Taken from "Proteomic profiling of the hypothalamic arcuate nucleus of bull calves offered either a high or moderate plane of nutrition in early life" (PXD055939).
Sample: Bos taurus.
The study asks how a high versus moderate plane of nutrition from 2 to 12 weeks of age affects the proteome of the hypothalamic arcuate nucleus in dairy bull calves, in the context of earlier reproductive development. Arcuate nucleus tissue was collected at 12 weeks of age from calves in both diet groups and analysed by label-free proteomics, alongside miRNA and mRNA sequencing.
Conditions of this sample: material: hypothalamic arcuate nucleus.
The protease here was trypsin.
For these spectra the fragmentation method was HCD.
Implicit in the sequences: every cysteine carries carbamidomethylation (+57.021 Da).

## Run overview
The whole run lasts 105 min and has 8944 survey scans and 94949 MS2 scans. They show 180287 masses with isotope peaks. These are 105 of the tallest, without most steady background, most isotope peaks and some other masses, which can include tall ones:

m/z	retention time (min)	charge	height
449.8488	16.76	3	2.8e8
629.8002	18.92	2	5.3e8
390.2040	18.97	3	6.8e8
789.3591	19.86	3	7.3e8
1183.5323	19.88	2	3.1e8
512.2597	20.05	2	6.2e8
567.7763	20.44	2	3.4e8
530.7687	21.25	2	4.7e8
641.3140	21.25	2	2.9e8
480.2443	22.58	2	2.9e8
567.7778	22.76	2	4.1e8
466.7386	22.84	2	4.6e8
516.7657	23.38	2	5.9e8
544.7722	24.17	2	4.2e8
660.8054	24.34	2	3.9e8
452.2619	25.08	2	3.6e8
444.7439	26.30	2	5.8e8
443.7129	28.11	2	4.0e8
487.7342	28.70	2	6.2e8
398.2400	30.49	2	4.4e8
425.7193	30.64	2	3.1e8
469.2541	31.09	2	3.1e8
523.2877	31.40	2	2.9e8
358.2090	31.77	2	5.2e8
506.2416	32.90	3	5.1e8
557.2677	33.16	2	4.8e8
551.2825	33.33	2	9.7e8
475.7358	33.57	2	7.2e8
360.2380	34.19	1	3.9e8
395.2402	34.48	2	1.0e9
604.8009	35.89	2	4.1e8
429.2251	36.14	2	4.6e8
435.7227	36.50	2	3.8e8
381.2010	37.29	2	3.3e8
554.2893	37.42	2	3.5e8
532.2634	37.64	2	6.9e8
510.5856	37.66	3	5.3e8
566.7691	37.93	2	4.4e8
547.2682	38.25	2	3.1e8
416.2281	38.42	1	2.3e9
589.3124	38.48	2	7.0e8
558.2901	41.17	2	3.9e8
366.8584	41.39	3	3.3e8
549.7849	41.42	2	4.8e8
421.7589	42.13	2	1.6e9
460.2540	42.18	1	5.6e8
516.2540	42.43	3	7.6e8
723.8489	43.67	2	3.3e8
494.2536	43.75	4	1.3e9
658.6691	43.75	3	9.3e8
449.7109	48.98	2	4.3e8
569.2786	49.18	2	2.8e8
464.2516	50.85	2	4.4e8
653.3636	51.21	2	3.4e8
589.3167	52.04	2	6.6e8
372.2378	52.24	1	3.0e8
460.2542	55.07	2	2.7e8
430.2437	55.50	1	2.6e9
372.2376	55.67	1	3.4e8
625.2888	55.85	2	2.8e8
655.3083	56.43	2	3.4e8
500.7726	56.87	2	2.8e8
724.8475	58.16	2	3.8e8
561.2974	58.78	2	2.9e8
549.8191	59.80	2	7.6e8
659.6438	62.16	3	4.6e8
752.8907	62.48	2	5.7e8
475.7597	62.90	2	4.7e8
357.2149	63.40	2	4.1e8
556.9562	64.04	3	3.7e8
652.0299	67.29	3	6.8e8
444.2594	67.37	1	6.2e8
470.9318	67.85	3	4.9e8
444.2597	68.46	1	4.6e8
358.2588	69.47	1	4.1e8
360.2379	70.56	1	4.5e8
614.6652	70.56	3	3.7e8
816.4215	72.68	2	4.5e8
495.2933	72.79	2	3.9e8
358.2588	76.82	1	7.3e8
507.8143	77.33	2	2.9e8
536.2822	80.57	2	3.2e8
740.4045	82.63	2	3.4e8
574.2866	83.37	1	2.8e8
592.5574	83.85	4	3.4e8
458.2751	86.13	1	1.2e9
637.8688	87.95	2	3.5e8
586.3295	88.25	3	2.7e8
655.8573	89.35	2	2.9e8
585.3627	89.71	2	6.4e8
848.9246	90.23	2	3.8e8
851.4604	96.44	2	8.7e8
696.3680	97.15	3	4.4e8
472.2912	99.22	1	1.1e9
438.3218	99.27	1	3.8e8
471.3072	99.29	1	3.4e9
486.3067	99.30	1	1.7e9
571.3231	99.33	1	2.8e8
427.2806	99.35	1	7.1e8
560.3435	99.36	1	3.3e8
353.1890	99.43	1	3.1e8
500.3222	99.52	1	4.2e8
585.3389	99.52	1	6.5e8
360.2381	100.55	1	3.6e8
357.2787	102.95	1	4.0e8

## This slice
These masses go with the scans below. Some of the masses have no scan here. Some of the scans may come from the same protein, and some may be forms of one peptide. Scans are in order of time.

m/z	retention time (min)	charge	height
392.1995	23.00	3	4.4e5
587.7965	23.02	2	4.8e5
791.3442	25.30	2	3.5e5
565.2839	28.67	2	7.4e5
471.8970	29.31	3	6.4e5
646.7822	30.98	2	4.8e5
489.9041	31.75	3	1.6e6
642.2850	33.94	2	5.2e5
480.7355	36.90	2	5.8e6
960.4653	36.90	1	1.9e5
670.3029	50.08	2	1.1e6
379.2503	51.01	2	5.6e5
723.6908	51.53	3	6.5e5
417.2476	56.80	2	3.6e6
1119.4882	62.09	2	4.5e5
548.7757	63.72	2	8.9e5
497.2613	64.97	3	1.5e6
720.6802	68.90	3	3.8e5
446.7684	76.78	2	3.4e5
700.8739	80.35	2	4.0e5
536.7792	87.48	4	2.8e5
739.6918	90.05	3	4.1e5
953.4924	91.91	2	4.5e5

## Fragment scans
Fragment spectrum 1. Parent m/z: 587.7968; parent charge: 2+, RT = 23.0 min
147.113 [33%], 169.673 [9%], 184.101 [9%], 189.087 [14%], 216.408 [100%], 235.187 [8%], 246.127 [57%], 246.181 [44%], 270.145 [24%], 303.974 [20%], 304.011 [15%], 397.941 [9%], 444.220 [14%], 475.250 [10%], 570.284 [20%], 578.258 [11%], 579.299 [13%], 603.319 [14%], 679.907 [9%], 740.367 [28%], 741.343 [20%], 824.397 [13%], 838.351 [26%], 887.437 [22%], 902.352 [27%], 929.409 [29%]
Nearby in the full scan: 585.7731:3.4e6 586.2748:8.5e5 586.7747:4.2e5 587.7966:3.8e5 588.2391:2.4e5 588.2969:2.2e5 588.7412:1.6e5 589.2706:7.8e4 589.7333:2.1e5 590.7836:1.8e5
Rank 1: STVFHQNDVK
Estimated confidence: 0.99
Could also be: n/a
Explained peaks:
147.113: y1
189.087: b2
246.181: y2
270.145: b3-H2O
444.220: y7(2+)
475.250: y4
740.367: y6
887.437: y7
929.409: b8

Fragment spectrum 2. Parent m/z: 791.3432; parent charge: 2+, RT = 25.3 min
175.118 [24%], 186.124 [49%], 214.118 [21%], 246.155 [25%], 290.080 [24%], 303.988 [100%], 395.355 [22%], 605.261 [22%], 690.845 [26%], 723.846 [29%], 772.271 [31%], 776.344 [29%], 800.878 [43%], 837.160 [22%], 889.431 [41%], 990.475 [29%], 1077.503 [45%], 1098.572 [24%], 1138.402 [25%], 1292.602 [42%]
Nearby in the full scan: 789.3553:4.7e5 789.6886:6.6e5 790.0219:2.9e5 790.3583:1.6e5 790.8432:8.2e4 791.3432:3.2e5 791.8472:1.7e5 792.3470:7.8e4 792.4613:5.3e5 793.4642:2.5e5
Rank 1: CESQSTLDASAGEAR
Estimated confidence: 0.99
Could also be: n/a
Explained peaks:
175.118: y1
246.155: y2
290.080: b2
776.344: y8
889.431: y9
990.475: y10
1077.503: y11
1292.602: y13

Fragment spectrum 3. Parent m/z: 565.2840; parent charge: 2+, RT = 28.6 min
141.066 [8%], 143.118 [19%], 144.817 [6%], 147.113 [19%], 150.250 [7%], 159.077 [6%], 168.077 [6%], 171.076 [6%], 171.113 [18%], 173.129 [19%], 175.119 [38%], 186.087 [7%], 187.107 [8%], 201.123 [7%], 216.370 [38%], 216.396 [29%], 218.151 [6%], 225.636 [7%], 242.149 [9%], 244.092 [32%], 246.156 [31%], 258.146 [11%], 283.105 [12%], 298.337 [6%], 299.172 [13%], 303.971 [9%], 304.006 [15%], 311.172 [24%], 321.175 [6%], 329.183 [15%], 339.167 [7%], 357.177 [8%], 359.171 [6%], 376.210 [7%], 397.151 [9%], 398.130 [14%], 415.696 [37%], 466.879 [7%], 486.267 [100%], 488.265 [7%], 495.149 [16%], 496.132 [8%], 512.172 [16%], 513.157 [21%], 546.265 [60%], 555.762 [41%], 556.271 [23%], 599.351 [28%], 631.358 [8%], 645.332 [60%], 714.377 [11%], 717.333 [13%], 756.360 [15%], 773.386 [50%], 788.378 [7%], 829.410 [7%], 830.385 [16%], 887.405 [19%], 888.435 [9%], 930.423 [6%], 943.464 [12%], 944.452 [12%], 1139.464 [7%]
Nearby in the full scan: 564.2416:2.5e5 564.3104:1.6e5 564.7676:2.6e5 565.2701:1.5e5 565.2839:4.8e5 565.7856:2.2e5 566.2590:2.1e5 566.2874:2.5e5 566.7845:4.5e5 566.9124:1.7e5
Rank 1: ADGLQVGQDAR
Estimated confidence: 0.99
Could also be: n/a
Explained peaks:
159.077: a2
175.119: y1
244.092: b3
246.156: y2
299.172: internal-GLQ
329.183: a4
339.167: b4-H2O
357.177: b4
546.265: y5
645.332: y6
756.360: y7-NH3
773.386: y7

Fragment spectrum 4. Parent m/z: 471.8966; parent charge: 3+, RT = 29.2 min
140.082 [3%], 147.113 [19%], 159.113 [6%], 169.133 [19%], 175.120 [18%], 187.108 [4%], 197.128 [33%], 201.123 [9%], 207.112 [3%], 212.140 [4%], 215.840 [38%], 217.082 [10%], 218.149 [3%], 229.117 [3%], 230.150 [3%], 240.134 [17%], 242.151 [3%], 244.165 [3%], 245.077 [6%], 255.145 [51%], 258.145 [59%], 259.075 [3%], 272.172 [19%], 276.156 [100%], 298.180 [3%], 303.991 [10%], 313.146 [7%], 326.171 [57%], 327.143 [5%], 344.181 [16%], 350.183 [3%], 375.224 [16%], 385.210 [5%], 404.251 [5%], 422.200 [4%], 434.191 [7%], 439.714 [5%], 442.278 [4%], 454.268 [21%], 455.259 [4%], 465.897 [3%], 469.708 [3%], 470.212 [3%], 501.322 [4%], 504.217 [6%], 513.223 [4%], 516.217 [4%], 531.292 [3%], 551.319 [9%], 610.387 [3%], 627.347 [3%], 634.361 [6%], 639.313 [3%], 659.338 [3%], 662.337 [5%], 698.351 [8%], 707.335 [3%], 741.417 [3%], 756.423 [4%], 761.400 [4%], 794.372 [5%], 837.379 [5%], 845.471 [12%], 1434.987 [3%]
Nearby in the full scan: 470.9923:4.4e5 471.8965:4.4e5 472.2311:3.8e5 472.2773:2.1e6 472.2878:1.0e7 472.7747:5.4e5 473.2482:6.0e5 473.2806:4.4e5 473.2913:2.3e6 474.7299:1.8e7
Rank 1: HSQYHVDASLEK
Estimated confidence: 0.99
Could also be: n/a
Explained peaks:
147.113: y1
258.145: y2-H2O
276.156: y2
327.143: b5(2+)
434.191: b7(2+)
465.897: precursor-H2O(3+)
469.708: b8(2+)
470.212: b8(2+) iso1
504.217: b9-H2O(2+)
513.223: b9(2+)
516.217: b4
662.337: y6
761.400: y7

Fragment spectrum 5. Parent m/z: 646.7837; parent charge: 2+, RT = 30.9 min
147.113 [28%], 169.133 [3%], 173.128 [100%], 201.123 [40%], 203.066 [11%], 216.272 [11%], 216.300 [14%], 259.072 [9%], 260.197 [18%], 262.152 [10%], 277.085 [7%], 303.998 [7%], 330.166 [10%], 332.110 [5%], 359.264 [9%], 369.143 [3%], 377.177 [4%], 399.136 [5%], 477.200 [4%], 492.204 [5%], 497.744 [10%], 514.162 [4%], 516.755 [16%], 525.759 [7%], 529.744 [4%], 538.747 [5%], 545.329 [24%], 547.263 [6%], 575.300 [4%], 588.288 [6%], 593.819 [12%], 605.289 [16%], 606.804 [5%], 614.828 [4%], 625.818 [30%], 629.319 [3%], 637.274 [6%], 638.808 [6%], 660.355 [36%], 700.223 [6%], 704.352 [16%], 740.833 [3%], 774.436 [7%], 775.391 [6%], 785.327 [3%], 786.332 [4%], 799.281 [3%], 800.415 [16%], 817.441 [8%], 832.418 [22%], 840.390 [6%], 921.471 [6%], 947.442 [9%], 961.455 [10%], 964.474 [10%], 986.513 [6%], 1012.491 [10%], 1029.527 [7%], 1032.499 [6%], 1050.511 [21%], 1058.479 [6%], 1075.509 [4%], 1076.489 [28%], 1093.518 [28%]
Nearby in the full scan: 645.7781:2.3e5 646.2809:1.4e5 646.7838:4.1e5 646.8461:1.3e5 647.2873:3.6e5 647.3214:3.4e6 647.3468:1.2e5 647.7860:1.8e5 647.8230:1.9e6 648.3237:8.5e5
Rank 1: SDEEGAVLDDSR
Estimated confidence: 0.90
Could also be: n/a
Explained peaks:
203.066: b2
262.152: y2
332.110: b3
377.177: y3
492.204: y4
605.289: y5
704.352: y6
775.391: y7
832.418: y8
961.455: y9

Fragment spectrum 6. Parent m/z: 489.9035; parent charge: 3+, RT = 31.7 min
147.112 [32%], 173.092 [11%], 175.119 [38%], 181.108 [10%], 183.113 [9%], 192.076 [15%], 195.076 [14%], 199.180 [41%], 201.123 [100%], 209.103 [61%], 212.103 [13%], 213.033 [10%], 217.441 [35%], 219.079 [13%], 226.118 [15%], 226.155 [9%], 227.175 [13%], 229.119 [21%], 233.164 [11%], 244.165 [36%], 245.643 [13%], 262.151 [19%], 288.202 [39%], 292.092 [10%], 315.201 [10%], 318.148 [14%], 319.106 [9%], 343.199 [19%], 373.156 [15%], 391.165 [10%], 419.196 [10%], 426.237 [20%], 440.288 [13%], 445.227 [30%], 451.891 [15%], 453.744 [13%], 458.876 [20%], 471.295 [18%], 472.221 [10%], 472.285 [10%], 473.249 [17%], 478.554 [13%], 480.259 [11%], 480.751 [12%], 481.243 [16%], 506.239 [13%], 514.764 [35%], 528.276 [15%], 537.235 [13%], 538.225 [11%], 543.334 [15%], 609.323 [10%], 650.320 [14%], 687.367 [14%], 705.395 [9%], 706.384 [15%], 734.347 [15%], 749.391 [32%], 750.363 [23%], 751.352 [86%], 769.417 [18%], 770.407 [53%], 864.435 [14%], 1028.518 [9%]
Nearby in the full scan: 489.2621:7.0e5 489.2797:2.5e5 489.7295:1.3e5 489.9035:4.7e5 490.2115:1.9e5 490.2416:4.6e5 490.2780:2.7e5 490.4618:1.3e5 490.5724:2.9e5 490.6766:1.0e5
Rank 1: NPNNPNAHSDFLK
Estimated confidence: 0.90
Could also be: n/a
Explained peaks:
147.112: y1
195.076: b2-NH3
212.103: b2
451.891: y12(3+)
506.239: y9-NH3(2+)
514.764: y9(2+)
537.235: b5
609.323: y5
734.347: precursor(2+)
1028.518: y9

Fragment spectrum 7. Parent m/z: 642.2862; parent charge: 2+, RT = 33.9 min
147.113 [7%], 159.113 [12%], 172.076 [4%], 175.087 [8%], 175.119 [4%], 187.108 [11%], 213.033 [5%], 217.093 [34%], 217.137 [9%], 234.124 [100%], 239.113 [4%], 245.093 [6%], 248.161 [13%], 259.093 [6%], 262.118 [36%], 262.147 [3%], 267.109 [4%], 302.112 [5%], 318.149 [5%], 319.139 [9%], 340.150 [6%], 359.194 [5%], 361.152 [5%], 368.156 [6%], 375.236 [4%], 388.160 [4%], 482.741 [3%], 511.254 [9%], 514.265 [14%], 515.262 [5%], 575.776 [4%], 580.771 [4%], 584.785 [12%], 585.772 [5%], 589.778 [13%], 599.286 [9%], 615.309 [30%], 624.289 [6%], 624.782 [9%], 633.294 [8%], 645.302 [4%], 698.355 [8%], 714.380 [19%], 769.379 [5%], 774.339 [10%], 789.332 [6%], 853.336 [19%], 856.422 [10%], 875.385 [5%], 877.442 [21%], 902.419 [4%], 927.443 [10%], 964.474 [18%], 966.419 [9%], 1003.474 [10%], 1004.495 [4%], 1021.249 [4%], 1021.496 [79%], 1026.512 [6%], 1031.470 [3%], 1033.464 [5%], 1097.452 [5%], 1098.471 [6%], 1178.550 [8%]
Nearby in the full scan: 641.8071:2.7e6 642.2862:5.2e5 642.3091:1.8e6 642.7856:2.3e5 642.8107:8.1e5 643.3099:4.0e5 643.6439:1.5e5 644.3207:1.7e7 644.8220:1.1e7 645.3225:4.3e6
Rank 1: SVMIDEDM(ox)TAR
Estimated confidence: 0.90
Could also be: n/a
Explained peaks:
159.113: a2
175.119: y1
187.108: b2
318.149: b3
789.332: y7-CH4SO
853.336: y7
902.419: y8-CH4SO
966.419: y8
1033.464: y9-CH4SO
1097.452: y9
Another precursor seems to contribute: NFGSYVTHETK, 2+, precursor 641.81. Ions: y1 147.113, y2 248.161, b2 262.118, b3 319.139, y4 514.265, y5 615.309, y6 714.380, y7 877.442, y8 964.474, y9 1021.496

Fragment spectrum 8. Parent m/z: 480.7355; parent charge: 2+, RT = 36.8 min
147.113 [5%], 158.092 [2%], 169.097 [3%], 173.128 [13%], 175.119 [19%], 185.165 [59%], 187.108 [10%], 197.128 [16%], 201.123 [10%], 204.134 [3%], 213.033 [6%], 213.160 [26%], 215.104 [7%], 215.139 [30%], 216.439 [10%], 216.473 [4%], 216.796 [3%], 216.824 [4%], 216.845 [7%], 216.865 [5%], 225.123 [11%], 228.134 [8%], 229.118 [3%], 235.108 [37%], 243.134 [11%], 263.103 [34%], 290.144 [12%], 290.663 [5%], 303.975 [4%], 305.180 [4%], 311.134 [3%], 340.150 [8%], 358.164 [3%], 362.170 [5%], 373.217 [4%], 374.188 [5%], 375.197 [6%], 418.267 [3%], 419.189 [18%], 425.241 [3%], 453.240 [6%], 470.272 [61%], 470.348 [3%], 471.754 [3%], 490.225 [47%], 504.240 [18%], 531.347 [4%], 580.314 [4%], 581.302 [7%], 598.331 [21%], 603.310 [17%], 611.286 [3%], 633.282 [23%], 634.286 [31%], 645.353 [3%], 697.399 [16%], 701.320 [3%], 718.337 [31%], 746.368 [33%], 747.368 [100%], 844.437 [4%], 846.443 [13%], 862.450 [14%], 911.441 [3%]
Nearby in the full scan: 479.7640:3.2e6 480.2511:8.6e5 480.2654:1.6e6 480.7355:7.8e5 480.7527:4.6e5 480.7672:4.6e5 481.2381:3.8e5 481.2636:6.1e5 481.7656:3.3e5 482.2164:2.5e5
Rank 1: ELDLAEDR
Estimated confidence: 0.99
Could also be: n/a
Explained peaks:
158.092: y1-NH3
175.119: y1
215.139: a2
225.123: b2-H2O
243.134: b2
290.144: y2
340.150: b3-H2O
358.164: b3
419.189: y3
490.225: y4
603.310: y5
718.337: y6
Another precursor seems to contribute: DFVQPPTR, 2+, precursor 480.25. Ions: b2 263.103, b3 362.170, y3 373.217, y4 470.272, y5 598.331, y6 697.399

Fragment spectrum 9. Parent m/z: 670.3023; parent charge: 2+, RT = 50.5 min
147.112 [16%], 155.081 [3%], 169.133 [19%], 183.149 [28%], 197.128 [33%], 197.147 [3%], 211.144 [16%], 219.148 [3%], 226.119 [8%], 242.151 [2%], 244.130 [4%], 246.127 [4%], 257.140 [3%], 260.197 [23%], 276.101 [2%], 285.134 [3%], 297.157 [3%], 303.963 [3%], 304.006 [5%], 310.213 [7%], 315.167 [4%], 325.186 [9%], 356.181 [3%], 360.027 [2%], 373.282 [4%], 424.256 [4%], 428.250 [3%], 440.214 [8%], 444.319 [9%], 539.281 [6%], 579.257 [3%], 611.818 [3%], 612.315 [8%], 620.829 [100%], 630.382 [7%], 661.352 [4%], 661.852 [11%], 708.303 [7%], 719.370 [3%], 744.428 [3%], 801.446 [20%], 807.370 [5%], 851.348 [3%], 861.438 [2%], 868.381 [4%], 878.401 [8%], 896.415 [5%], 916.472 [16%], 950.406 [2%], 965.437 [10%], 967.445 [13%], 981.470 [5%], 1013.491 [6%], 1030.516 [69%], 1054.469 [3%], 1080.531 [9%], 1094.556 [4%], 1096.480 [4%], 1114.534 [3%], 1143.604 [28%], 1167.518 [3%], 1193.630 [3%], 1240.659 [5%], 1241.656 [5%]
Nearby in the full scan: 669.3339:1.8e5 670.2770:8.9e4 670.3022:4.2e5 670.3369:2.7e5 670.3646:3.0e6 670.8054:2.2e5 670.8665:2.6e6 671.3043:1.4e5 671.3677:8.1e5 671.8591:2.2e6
Rank 1: no reliable match
Several fragments fit a peptide of similar m/z: VPINDGNGEAILK, 2+, precursor 670.36. Ions: y1 147.112, b2 197.128, y2 260.197, b3 310.213, y3 373.282, b4 424.256, y4 444.319, b5 539.281, y6 630.382, y7 744.428, y8 801.446, b9 896.415, y9 916.472, b10 967.445, y10 1030.516, b11 1080.531, y11 1143.604, y12 1240.659

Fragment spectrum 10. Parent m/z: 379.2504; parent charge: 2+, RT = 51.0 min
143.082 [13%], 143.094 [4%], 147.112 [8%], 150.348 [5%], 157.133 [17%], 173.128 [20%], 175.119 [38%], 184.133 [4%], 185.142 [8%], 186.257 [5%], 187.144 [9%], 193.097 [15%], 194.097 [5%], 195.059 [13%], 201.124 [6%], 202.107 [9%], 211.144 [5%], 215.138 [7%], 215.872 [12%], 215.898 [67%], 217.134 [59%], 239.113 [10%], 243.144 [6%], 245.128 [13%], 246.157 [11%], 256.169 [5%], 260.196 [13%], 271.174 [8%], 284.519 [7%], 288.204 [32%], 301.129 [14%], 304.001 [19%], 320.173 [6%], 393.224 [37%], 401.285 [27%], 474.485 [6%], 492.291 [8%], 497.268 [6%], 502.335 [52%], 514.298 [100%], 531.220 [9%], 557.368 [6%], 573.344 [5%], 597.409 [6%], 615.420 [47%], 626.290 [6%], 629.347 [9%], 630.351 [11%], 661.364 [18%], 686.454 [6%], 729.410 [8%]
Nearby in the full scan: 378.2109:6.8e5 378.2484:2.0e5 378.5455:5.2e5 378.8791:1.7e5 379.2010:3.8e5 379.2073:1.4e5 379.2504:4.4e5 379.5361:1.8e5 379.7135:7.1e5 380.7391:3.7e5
Rank 1: AALTIIR
Estimated confidence: 0.50
Could also be: AAITILR, 0.50
These differ only by I and L, which have the same mass.
Explained peaks, taking the likeliest candidate:
143.082: b2
175.119: y1
256.169: b3
271.174: y2-NH3
288.204: y2
401.285: y3
502.335: y4
597.409: y5-H2O
615.420: y5
686.454: y6

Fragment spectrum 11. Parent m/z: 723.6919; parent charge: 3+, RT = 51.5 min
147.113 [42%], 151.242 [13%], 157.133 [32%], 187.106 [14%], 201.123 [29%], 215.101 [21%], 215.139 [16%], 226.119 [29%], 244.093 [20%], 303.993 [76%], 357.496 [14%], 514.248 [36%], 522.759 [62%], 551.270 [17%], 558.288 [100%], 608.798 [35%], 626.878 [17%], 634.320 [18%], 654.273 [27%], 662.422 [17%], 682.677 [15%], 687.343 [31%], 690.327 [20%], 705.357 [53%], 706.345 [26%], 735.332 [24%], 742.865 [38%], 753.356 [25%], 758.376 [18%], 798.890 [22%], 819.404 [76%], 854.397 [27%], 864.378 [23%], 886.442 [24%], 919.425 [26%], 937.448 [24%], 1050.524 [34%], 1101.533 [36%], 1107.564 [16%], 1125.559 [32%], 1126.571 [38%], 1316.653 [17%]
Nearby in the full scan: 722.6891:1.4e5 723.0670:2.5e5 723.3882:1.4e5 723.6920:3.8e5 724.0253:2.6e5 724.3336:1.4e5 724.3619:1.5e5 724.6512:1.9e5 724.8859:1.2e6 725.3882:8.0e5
Rank 1: ESVNSHVTTLGPQNFPANEK
Estimated confidence: 0.90
Could also be: n/a
Explained peaks:
147.113: y1
187.106: internal-SV
201.123: internal-VT
215.139: internal-TL
226.119: internal-PQ
244.093: internal-NE
514.248: y9-NH3(2+)
522.759: y9(2+)
551.270: y10(2+)
558.288: y5
687.343: y6-H2O
705.357: y6
753.356: b7
819.404: y7
854.397: b8
1050.524: b10-H2O
1101.533: y10
1125.559: b11
1126.571: b11 iso1

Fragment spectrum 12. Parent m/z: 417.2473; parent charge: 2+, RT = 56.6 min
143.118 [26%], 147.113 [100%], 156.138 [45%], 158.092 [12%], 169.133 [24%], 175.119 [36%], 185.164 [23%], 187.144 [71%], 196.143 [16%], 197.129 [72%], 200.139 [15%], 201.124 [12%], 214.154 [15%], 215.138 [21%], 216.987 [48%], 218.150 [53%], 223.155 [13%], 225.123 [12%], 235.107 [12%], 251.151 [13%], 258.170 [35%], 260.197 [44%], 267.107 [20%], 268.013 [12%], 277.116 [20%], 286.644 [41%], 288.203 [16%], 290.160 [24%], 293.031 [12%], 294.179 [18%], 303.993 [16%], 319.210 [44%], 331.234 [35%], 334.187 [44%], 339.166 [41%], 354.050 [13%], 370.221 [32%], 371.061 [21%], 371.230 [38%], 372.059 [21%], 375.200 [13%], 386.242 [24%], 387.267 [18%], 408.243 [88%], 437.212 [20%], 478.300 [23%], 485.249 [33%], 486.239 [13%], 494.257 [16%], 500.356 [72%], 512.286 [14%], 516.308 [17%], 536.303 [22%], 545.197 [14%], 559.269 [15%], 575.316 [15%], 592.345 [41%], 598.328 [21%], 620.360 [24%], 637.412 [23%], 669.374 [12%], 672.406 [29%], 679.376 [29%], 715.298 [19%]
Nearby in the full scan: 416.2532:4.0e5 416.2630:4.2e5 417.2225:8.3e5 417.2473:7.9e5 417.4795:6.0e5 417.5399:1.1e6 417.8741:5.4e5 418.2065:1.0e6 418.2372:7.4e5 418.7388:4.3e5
Rank 1: QLNFLAK
Estimated confidence: 0.95
Could also be: n/a
Explained peaks:
147.113: y1
200.139: y2-H2O
201.124: y2-NH3
214.154: a2
218.150: y2
225.123: b2-NH3
331.234: y3
339.166: b3-NH3
375.200: internal-LNF
408.243: precursor-H2O(2+)
478.300: y4
485.249: b4-H2O
486.239: b4-NH3
575.316: y5-NH3
592.345: y5
669.374: b6-H2O

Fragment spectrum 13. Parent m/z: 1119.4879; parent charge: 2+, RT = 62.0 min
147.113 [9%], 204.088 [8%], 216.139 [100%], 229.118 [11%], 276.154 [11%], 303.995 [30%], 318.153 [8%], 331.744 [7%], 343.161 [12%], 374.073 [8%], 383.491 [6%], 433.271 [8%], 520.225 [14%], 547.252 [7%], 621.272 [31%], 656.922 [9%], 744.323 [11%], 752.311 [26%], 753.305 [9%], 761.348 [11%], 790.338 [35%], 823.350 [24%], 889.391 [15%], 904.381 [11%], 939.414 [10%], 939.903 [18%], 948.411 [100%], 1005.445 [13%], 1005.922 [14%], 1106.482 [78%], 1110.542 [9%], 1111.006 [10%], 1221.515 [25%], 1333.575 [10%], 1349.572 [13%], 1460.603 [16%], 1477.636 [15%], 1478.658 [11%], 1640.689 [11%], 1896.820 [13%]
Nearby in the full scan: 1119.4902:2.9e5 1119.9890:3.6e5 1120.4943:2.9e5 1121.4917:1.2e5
Rank 1: VENPGTYQQDPWAMTDEEK
Estimated confidence: 0.99
Could also be: n/a
Explained peaks:
147.113: y1
229.118: b2
276.154: y2
343.161: b3
520.225: y4
547.252: internal-PGTYQ
621.272: y5
744.323: b7-NH3
752.311: y6
761.348: b7
823.350: y7
939.414: y16-H2O(2+)
939.903: y16-NH3(2+)
948.411: y16(2+)
1005.445: y17(2+)
1106.482: y9
1221.515: y10
1349.572: y11
1460.603: y12-NH3
1477.636: y12
1640.689: y13

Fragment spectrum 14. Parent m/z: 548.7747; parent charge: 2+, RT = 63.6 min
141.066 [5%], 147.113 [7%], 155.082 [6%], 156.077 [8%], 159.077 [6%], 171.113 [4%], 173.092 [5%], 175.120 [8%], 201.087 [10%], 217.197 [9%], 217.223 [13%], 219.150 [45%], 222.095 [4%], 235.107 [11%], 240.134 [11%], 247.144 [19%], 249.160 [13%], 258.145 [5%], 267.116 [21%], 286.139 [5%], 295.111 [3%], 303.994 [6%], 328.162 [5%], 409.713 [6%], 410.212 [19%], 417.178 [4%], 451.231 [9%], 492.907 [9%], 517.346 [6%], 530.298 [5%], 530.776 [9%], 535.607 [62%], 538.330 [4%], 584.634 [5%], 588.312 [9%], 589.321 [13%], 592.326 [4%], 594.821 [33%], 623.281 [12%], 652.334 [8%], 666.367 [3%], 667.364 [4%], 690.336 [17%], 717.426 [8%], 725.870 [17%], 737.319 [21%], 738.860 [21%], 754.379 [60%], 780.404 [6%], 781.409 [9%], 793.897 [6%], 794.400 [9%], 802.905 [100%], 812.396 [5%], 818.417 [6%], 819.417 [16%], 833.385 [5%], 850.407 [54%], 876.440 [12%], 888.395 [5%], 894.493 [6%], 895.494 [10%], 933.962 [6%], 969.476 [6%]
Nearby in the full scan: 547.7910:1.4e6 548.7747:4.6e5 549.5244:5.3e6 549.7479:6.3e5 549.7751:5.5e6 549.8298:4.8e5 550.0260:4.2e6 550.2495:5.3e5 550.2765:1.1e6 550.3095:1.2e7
Rank 1: FVLNGDFER
Estimated confidence: 0.99
Could also be: n/a
Explained peaks:
175.120: y1
219.150: a2
247.144: b2
451.231: y3
623.281: y5
737.319: y6
833.385: y7-NH3
850.407: y7

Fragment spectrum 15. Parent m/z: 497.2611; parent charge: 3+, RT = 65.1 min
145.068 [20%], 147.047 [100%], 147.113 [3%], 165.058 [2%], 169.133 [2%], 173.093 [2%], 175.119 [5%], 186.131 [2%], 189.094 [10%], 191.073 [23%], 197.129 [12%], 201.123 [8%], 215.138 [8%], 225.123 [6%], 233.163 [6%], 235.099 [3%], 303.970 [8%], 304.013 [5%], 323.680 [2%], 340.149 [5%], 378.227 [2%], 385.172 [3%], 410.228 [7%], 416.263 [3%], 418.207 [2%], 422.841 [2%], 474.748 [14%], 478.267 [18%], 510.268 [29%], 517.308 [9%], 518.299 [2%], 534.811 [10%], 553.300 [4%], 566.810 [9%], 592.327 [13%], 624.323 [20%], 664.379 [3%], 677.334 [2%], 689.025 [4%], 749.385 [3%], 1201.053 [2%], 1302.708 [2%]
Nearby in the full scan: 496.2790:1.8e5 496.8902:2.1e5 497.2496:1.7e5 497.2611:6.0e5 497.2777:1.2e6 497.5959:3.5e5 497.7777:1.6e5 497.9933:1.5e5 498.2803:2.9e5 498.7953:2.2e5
Rank 1: ELDLAEDRIM(ox)IR
Estimated confidence: 0.99
Could also be: n/a
Explained peaks:
175.119: y1
215.138: a2
225.123: b2-H2O
340.149: b3-H2O
378.227: y6-CH4SO(2+)
410.228: y6(2+)
418.207: y3-NH3
474.748: y7(2+)
478.267: y8-CH4SO(2+)
510.268: y8(2+)
534.811: y9-CH4SO(2+)
566.810: y9(2+)
592.327: y10-CH4SO(2+)
624.323: y10(2+)

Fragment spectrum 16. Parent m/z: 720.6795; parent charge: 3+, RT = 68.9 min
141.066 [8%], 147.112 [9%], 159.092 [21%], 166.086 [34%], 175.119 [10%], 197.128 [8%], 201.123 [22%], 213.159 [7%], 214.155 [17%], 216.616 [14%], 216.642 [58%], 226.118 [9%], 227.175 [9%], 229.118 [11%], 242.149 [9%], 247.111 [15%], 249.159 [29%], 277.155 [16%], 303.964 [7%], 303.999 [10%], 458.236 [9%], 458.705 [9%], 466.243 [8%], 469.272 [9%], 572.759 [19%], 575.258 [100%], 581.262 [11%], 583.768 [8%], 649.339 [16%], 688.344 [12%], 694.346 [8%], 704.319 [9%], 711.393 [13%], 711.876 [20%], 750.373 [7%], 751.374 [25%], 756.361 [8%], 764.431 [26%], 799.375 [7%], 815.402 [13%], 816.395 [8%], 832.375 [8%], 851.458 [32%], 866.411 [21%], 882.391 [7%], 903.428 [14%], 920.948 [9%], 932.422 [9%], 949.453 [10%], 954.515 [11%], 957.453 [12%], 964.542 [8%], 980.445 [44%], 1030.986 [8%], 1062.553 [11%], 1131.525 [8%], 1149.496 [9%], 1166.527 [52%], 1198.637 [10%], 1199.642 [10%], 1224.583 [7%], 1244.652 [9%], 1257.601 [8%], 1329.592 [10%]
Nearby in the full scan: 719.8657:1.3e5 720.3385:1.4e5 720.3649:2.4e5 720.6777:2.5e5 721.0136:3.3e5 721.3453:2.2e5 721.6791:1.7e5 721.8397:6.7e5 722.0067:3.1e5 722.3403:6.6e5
Rank 1: VM(ox)AEANHFIDLSQIPCNGK
Estimated confidence: 0.99
Could also be: n/a
Explained peaks:
147.112: y1
247.111: b2
458.705: b8(2+)
572.759: b10(2+)
575.258: y5
688.344: y6
756.361: y13-NH3(2+)
799.375: y7-NH3
816.395: y7
903.428: y8
957.453: y17(2+)
1030.986: y18(2+)
1131.525: y10
1244.652: y11
1257.601: b11

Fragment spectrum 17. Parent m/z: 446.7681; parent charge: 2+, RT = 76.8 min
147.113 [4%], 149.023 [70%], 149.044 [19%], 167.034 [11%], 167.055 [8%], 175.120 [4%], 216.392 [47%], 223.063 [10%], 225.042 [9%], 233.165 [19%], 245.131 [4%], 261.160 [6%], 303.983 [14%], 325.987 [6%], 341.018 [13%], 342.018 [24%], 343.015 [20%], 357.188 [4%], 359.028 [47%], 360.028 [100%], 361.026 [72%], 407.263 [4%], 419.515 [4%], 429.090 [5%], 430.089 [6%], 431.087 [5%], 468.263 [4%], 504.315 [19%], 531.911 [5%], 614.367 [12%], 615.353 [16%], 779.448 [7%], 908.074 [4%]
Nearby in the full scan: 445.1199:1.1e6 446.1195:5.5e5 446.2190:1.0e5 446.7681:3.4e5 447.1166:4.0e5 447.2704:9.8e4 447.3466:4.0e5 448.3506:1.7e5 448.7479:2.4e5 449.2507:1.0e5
Rank 1: LFQPFLK
Estimated confidence: 0.75
Could also be: IFQPFLK, 0.10
These differ only by I and L, which have the same mass.
Explained peaks, taking the likeliest candidate:
147.113: y1
233.165: a2
261.160: b2
407.263: y3
468.263: b4-H2O
504.315: y4
615.353: y5-NH3
779.448: y6

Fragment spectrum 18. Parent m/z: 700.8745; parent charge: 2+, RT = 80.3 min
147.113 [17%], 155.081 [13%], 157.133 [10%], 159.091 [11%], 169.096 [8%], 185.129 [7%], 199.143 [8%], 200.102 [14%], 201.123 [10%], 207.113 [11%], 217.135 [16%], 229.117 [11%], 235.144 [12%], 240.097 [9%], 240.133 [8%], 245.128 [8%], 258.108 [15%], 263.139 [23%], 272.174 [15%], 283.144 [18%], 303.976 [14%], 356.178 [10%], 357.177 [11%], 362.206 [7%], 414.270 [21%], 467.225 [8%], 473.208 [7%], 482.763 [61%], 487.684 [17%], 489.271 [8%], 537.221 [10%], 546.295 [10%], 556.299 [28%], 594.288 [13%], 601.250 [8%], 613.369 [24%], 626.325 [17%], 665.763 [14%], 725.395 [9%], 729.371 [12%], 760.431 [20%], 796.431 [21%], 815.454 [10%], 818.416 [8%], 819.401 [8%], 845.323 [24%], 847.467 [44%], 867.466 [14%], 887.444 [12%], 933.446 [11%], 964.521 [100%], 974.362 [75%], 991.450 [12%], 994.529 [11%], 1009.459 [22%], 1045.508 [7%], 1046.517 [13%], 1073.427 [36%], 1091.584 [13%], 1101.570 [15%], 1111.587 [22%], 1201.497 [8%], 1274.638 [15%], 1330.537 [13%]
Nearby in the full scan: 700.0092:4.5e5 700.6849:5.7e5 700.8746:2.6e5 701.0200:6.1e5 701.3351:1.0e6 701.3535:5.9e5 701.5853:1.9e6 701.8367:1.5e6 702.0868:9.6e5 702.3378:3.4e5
Rank 1: WLTLSAPEIQDK
Estimated confidence: 0.90
Could also be: n/a
Explained peaks:
147.113: y1
159.091: Imm-W
272.174: a2
729.371: y6
887.444: y8
1101.570: y10

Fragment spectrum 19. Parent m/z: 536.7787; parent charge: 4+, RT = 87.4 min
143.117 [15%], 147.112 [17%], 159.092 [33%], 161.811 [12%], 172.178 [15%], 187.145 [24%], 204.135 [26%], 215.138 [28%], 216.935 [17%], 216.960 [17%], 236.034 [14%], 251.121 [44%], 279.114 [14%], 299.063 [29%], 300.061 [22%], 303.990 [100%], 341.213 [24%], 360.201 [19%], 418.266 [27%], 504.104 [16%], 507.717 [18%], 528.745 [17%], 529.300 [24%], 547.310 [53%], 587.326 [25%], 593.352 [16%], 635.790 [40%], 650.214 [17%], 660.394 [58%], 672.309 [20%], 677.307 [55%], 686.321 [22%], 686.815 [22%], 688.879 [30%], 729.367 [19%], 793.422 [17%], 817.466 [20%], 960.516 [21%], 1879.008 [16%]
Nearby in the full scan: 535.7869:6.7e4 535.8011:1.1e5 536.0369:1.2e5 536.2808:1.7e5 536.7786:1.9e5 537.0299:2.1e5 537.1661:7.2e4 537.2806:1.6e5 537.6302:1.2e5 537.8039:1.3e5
Rank 1: KVCIN(deam)SEHSVDTLLETLGK
Estimated confidence: 0.80
Could also be: something else, 0.20
Explained peaks:
147.112: y1
204.135: y2
418.266: y4
528.745: b9(2+)
529.300: y5-H2O
547.310: y5
635.790: b11(2+)
660.394: y6
677.307: b12-H2O(2+)
686.321: b12(2+)

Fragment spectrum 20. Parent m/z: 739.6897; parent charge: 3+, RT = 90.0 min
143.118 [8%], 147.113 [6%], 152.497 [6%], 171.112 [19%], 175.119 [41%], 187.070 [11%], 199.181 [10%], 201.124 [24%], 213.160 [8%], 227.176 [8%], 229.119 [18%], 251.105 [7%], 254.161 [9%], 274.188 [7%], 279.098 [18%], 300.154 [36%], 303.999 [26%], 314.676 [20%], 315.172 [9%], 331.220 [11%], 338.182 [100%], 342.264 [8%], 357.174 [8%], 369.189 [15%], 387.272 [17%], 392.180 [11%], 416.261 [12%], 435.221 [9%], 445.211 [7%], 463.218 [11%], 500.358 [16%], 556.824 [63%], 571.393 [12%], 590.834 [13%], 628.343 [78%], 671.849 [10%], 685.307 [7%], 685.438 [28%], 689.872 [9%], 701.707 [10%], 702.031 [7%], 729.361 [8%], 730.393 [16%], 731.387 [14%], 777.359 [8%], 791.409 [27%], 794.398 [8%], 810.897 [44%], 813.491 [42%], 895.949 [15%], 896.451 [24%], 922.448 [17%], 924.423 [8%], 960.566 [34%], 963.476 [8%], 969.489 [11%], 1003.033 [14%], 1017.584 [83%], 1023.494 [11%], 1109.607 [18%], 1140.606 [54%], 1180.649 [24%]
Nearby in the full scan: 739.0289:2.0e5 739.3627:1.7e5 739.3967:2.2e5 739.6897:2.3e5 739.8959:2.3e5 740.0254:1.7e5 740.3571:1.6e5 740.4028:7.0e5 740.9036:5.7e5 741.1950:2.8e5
Rank 1: YDFGIYDDDPEIITLDRR as its M+1 isotope
Estimated confidence: 0.90
Could also be: n/a
Explained peaks:
175.119: y1
251.105: a2
279.098: b2
331.220: y2
556.824: y9(2+)
671.849: y11(2+)
729.361: y12(2+)
810.897: y13(2+)
895.949: y15(2+)
896.451: y15(2+) iso1
969.489: y16(2+)

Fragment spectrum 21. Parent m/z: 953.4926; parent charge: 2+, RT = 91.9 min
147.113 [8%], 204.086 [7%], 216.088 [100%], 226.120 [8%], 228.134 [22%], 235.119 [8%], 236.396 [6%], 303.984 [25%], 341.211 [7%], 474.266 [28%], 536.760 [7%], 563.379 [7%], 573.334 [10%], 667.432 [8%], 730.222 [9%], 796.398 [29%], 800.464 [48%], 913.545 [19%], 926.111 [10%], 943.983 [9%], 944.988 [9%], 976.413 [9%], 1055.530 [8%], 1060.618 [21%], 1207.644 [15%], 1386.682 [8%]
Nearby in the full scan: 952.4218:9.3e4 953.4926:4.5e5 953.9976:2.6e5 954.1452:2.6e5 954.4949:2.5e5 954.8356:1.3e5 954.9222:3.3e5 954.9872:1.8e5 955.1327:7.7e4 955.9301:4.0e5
Rank 1: LNLDNEM(ox)FIGGLVGAAQK
Estimated confidence: 0.90
Could also be: n/a
Explained peaks:
147.113: y1
228.134: b2
474.266: y5
573.334: y6
800.464: y9
913.545: y10
944.988: precursor-NH3(2+)
976.413: b8-NH3
1060.618: y11
1207.644: y12

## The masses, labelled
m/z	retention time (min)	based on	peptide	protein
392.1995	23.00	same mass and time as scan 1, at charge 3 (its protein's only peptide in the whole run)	STVFHQNDVK	TMEM70 (rests on one peptide)
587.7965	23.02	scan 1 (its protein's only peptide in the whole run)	STVFHQNDVK	TMEM70 (rests on one peptide)
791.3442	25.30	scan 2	CESQSTLDASAGEAR	NPTX1
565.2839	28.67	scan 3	ADGLQVGQDAR	ATXN2L
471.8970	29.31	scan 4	HSQYHVDASLEK	PGAM5
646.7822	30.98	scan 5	SDEEGAVLDDSR	AIP
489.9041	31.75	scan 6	NPNNPNAHSDFLK	DNAJC10
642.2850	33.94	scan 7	SVMIDEDM(ox)TAR	ILK
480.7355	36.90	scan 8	ELDLAEDR	GSTT2
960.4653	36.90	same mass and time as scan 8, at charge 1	ELDLAEDR	GSTT2
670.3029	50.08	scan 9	no label	-
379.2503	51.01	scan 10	AALTIIR (I or L uncertain)	TCP1 (or a close relative)
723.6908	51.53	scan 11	ESVNSHVTTLGPQNFPANEK	DNAJC10
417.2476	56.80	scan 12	QLNFLAK	ILK
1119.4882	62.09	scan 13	VENPGTYQQDPWAMTDEEK	AIP
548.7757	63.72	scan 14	FVLNGDFER	CNTNAP1
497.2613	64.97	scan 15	ELDLAEDRIM(ox)IR	GSTT2
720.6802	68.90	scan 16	VM(ox)AEANHFIDLSQIPCNGK	OGT
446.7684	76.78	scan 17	LFQPFLK (I or L uncertain)	PIK3CA
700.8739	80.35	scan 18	WLTLSAPEIQDK	PARP9
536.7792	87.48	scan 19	KVCIN(deam)SEHSVDTLLETLGK (uncertain)	ATOX1, if the peptide is right
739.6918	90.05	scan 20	YDFGIYDDDPEIITLDRR as its M+1 isotope	DNAJC10
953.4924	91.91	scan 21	LNLDNEM(ox)FIGGLVGAAQK	CNTNAP1

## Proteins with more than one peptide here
- Scans 5 and 13: 2 peptides of peptidylprolyl isomerase (AIP, Q3SZ99). These scans cover residues 43-54 and 157-175 of its 330 residues.
- Scans 6, 11 and 20: 3 peptides of DnaJ homolog subfamily C member 10 (DNAJC10, F1N151). These scans cover residues 67-79, 120-137 and 449-468 of its 793 residues.
- Scans 7 and 12: 2 peptides of Scaffold protein ILK (ILK, Q3SWY2). These scans cover residues 192-198 and 324-334 of its 452 residues.
- Scans 8 and 15: 2 peptides of Glutathione S-transferase theta 2 (GSTT2, A0ABI0P3R2). These scans cover residues 270-281 of its 300 residues.
- Scans 14 and 21: 2 peptides of Contactin associated protein 1 (CNTNAP1, F1MJQ2). These scans cover residues 286-312 of its 1388 residues.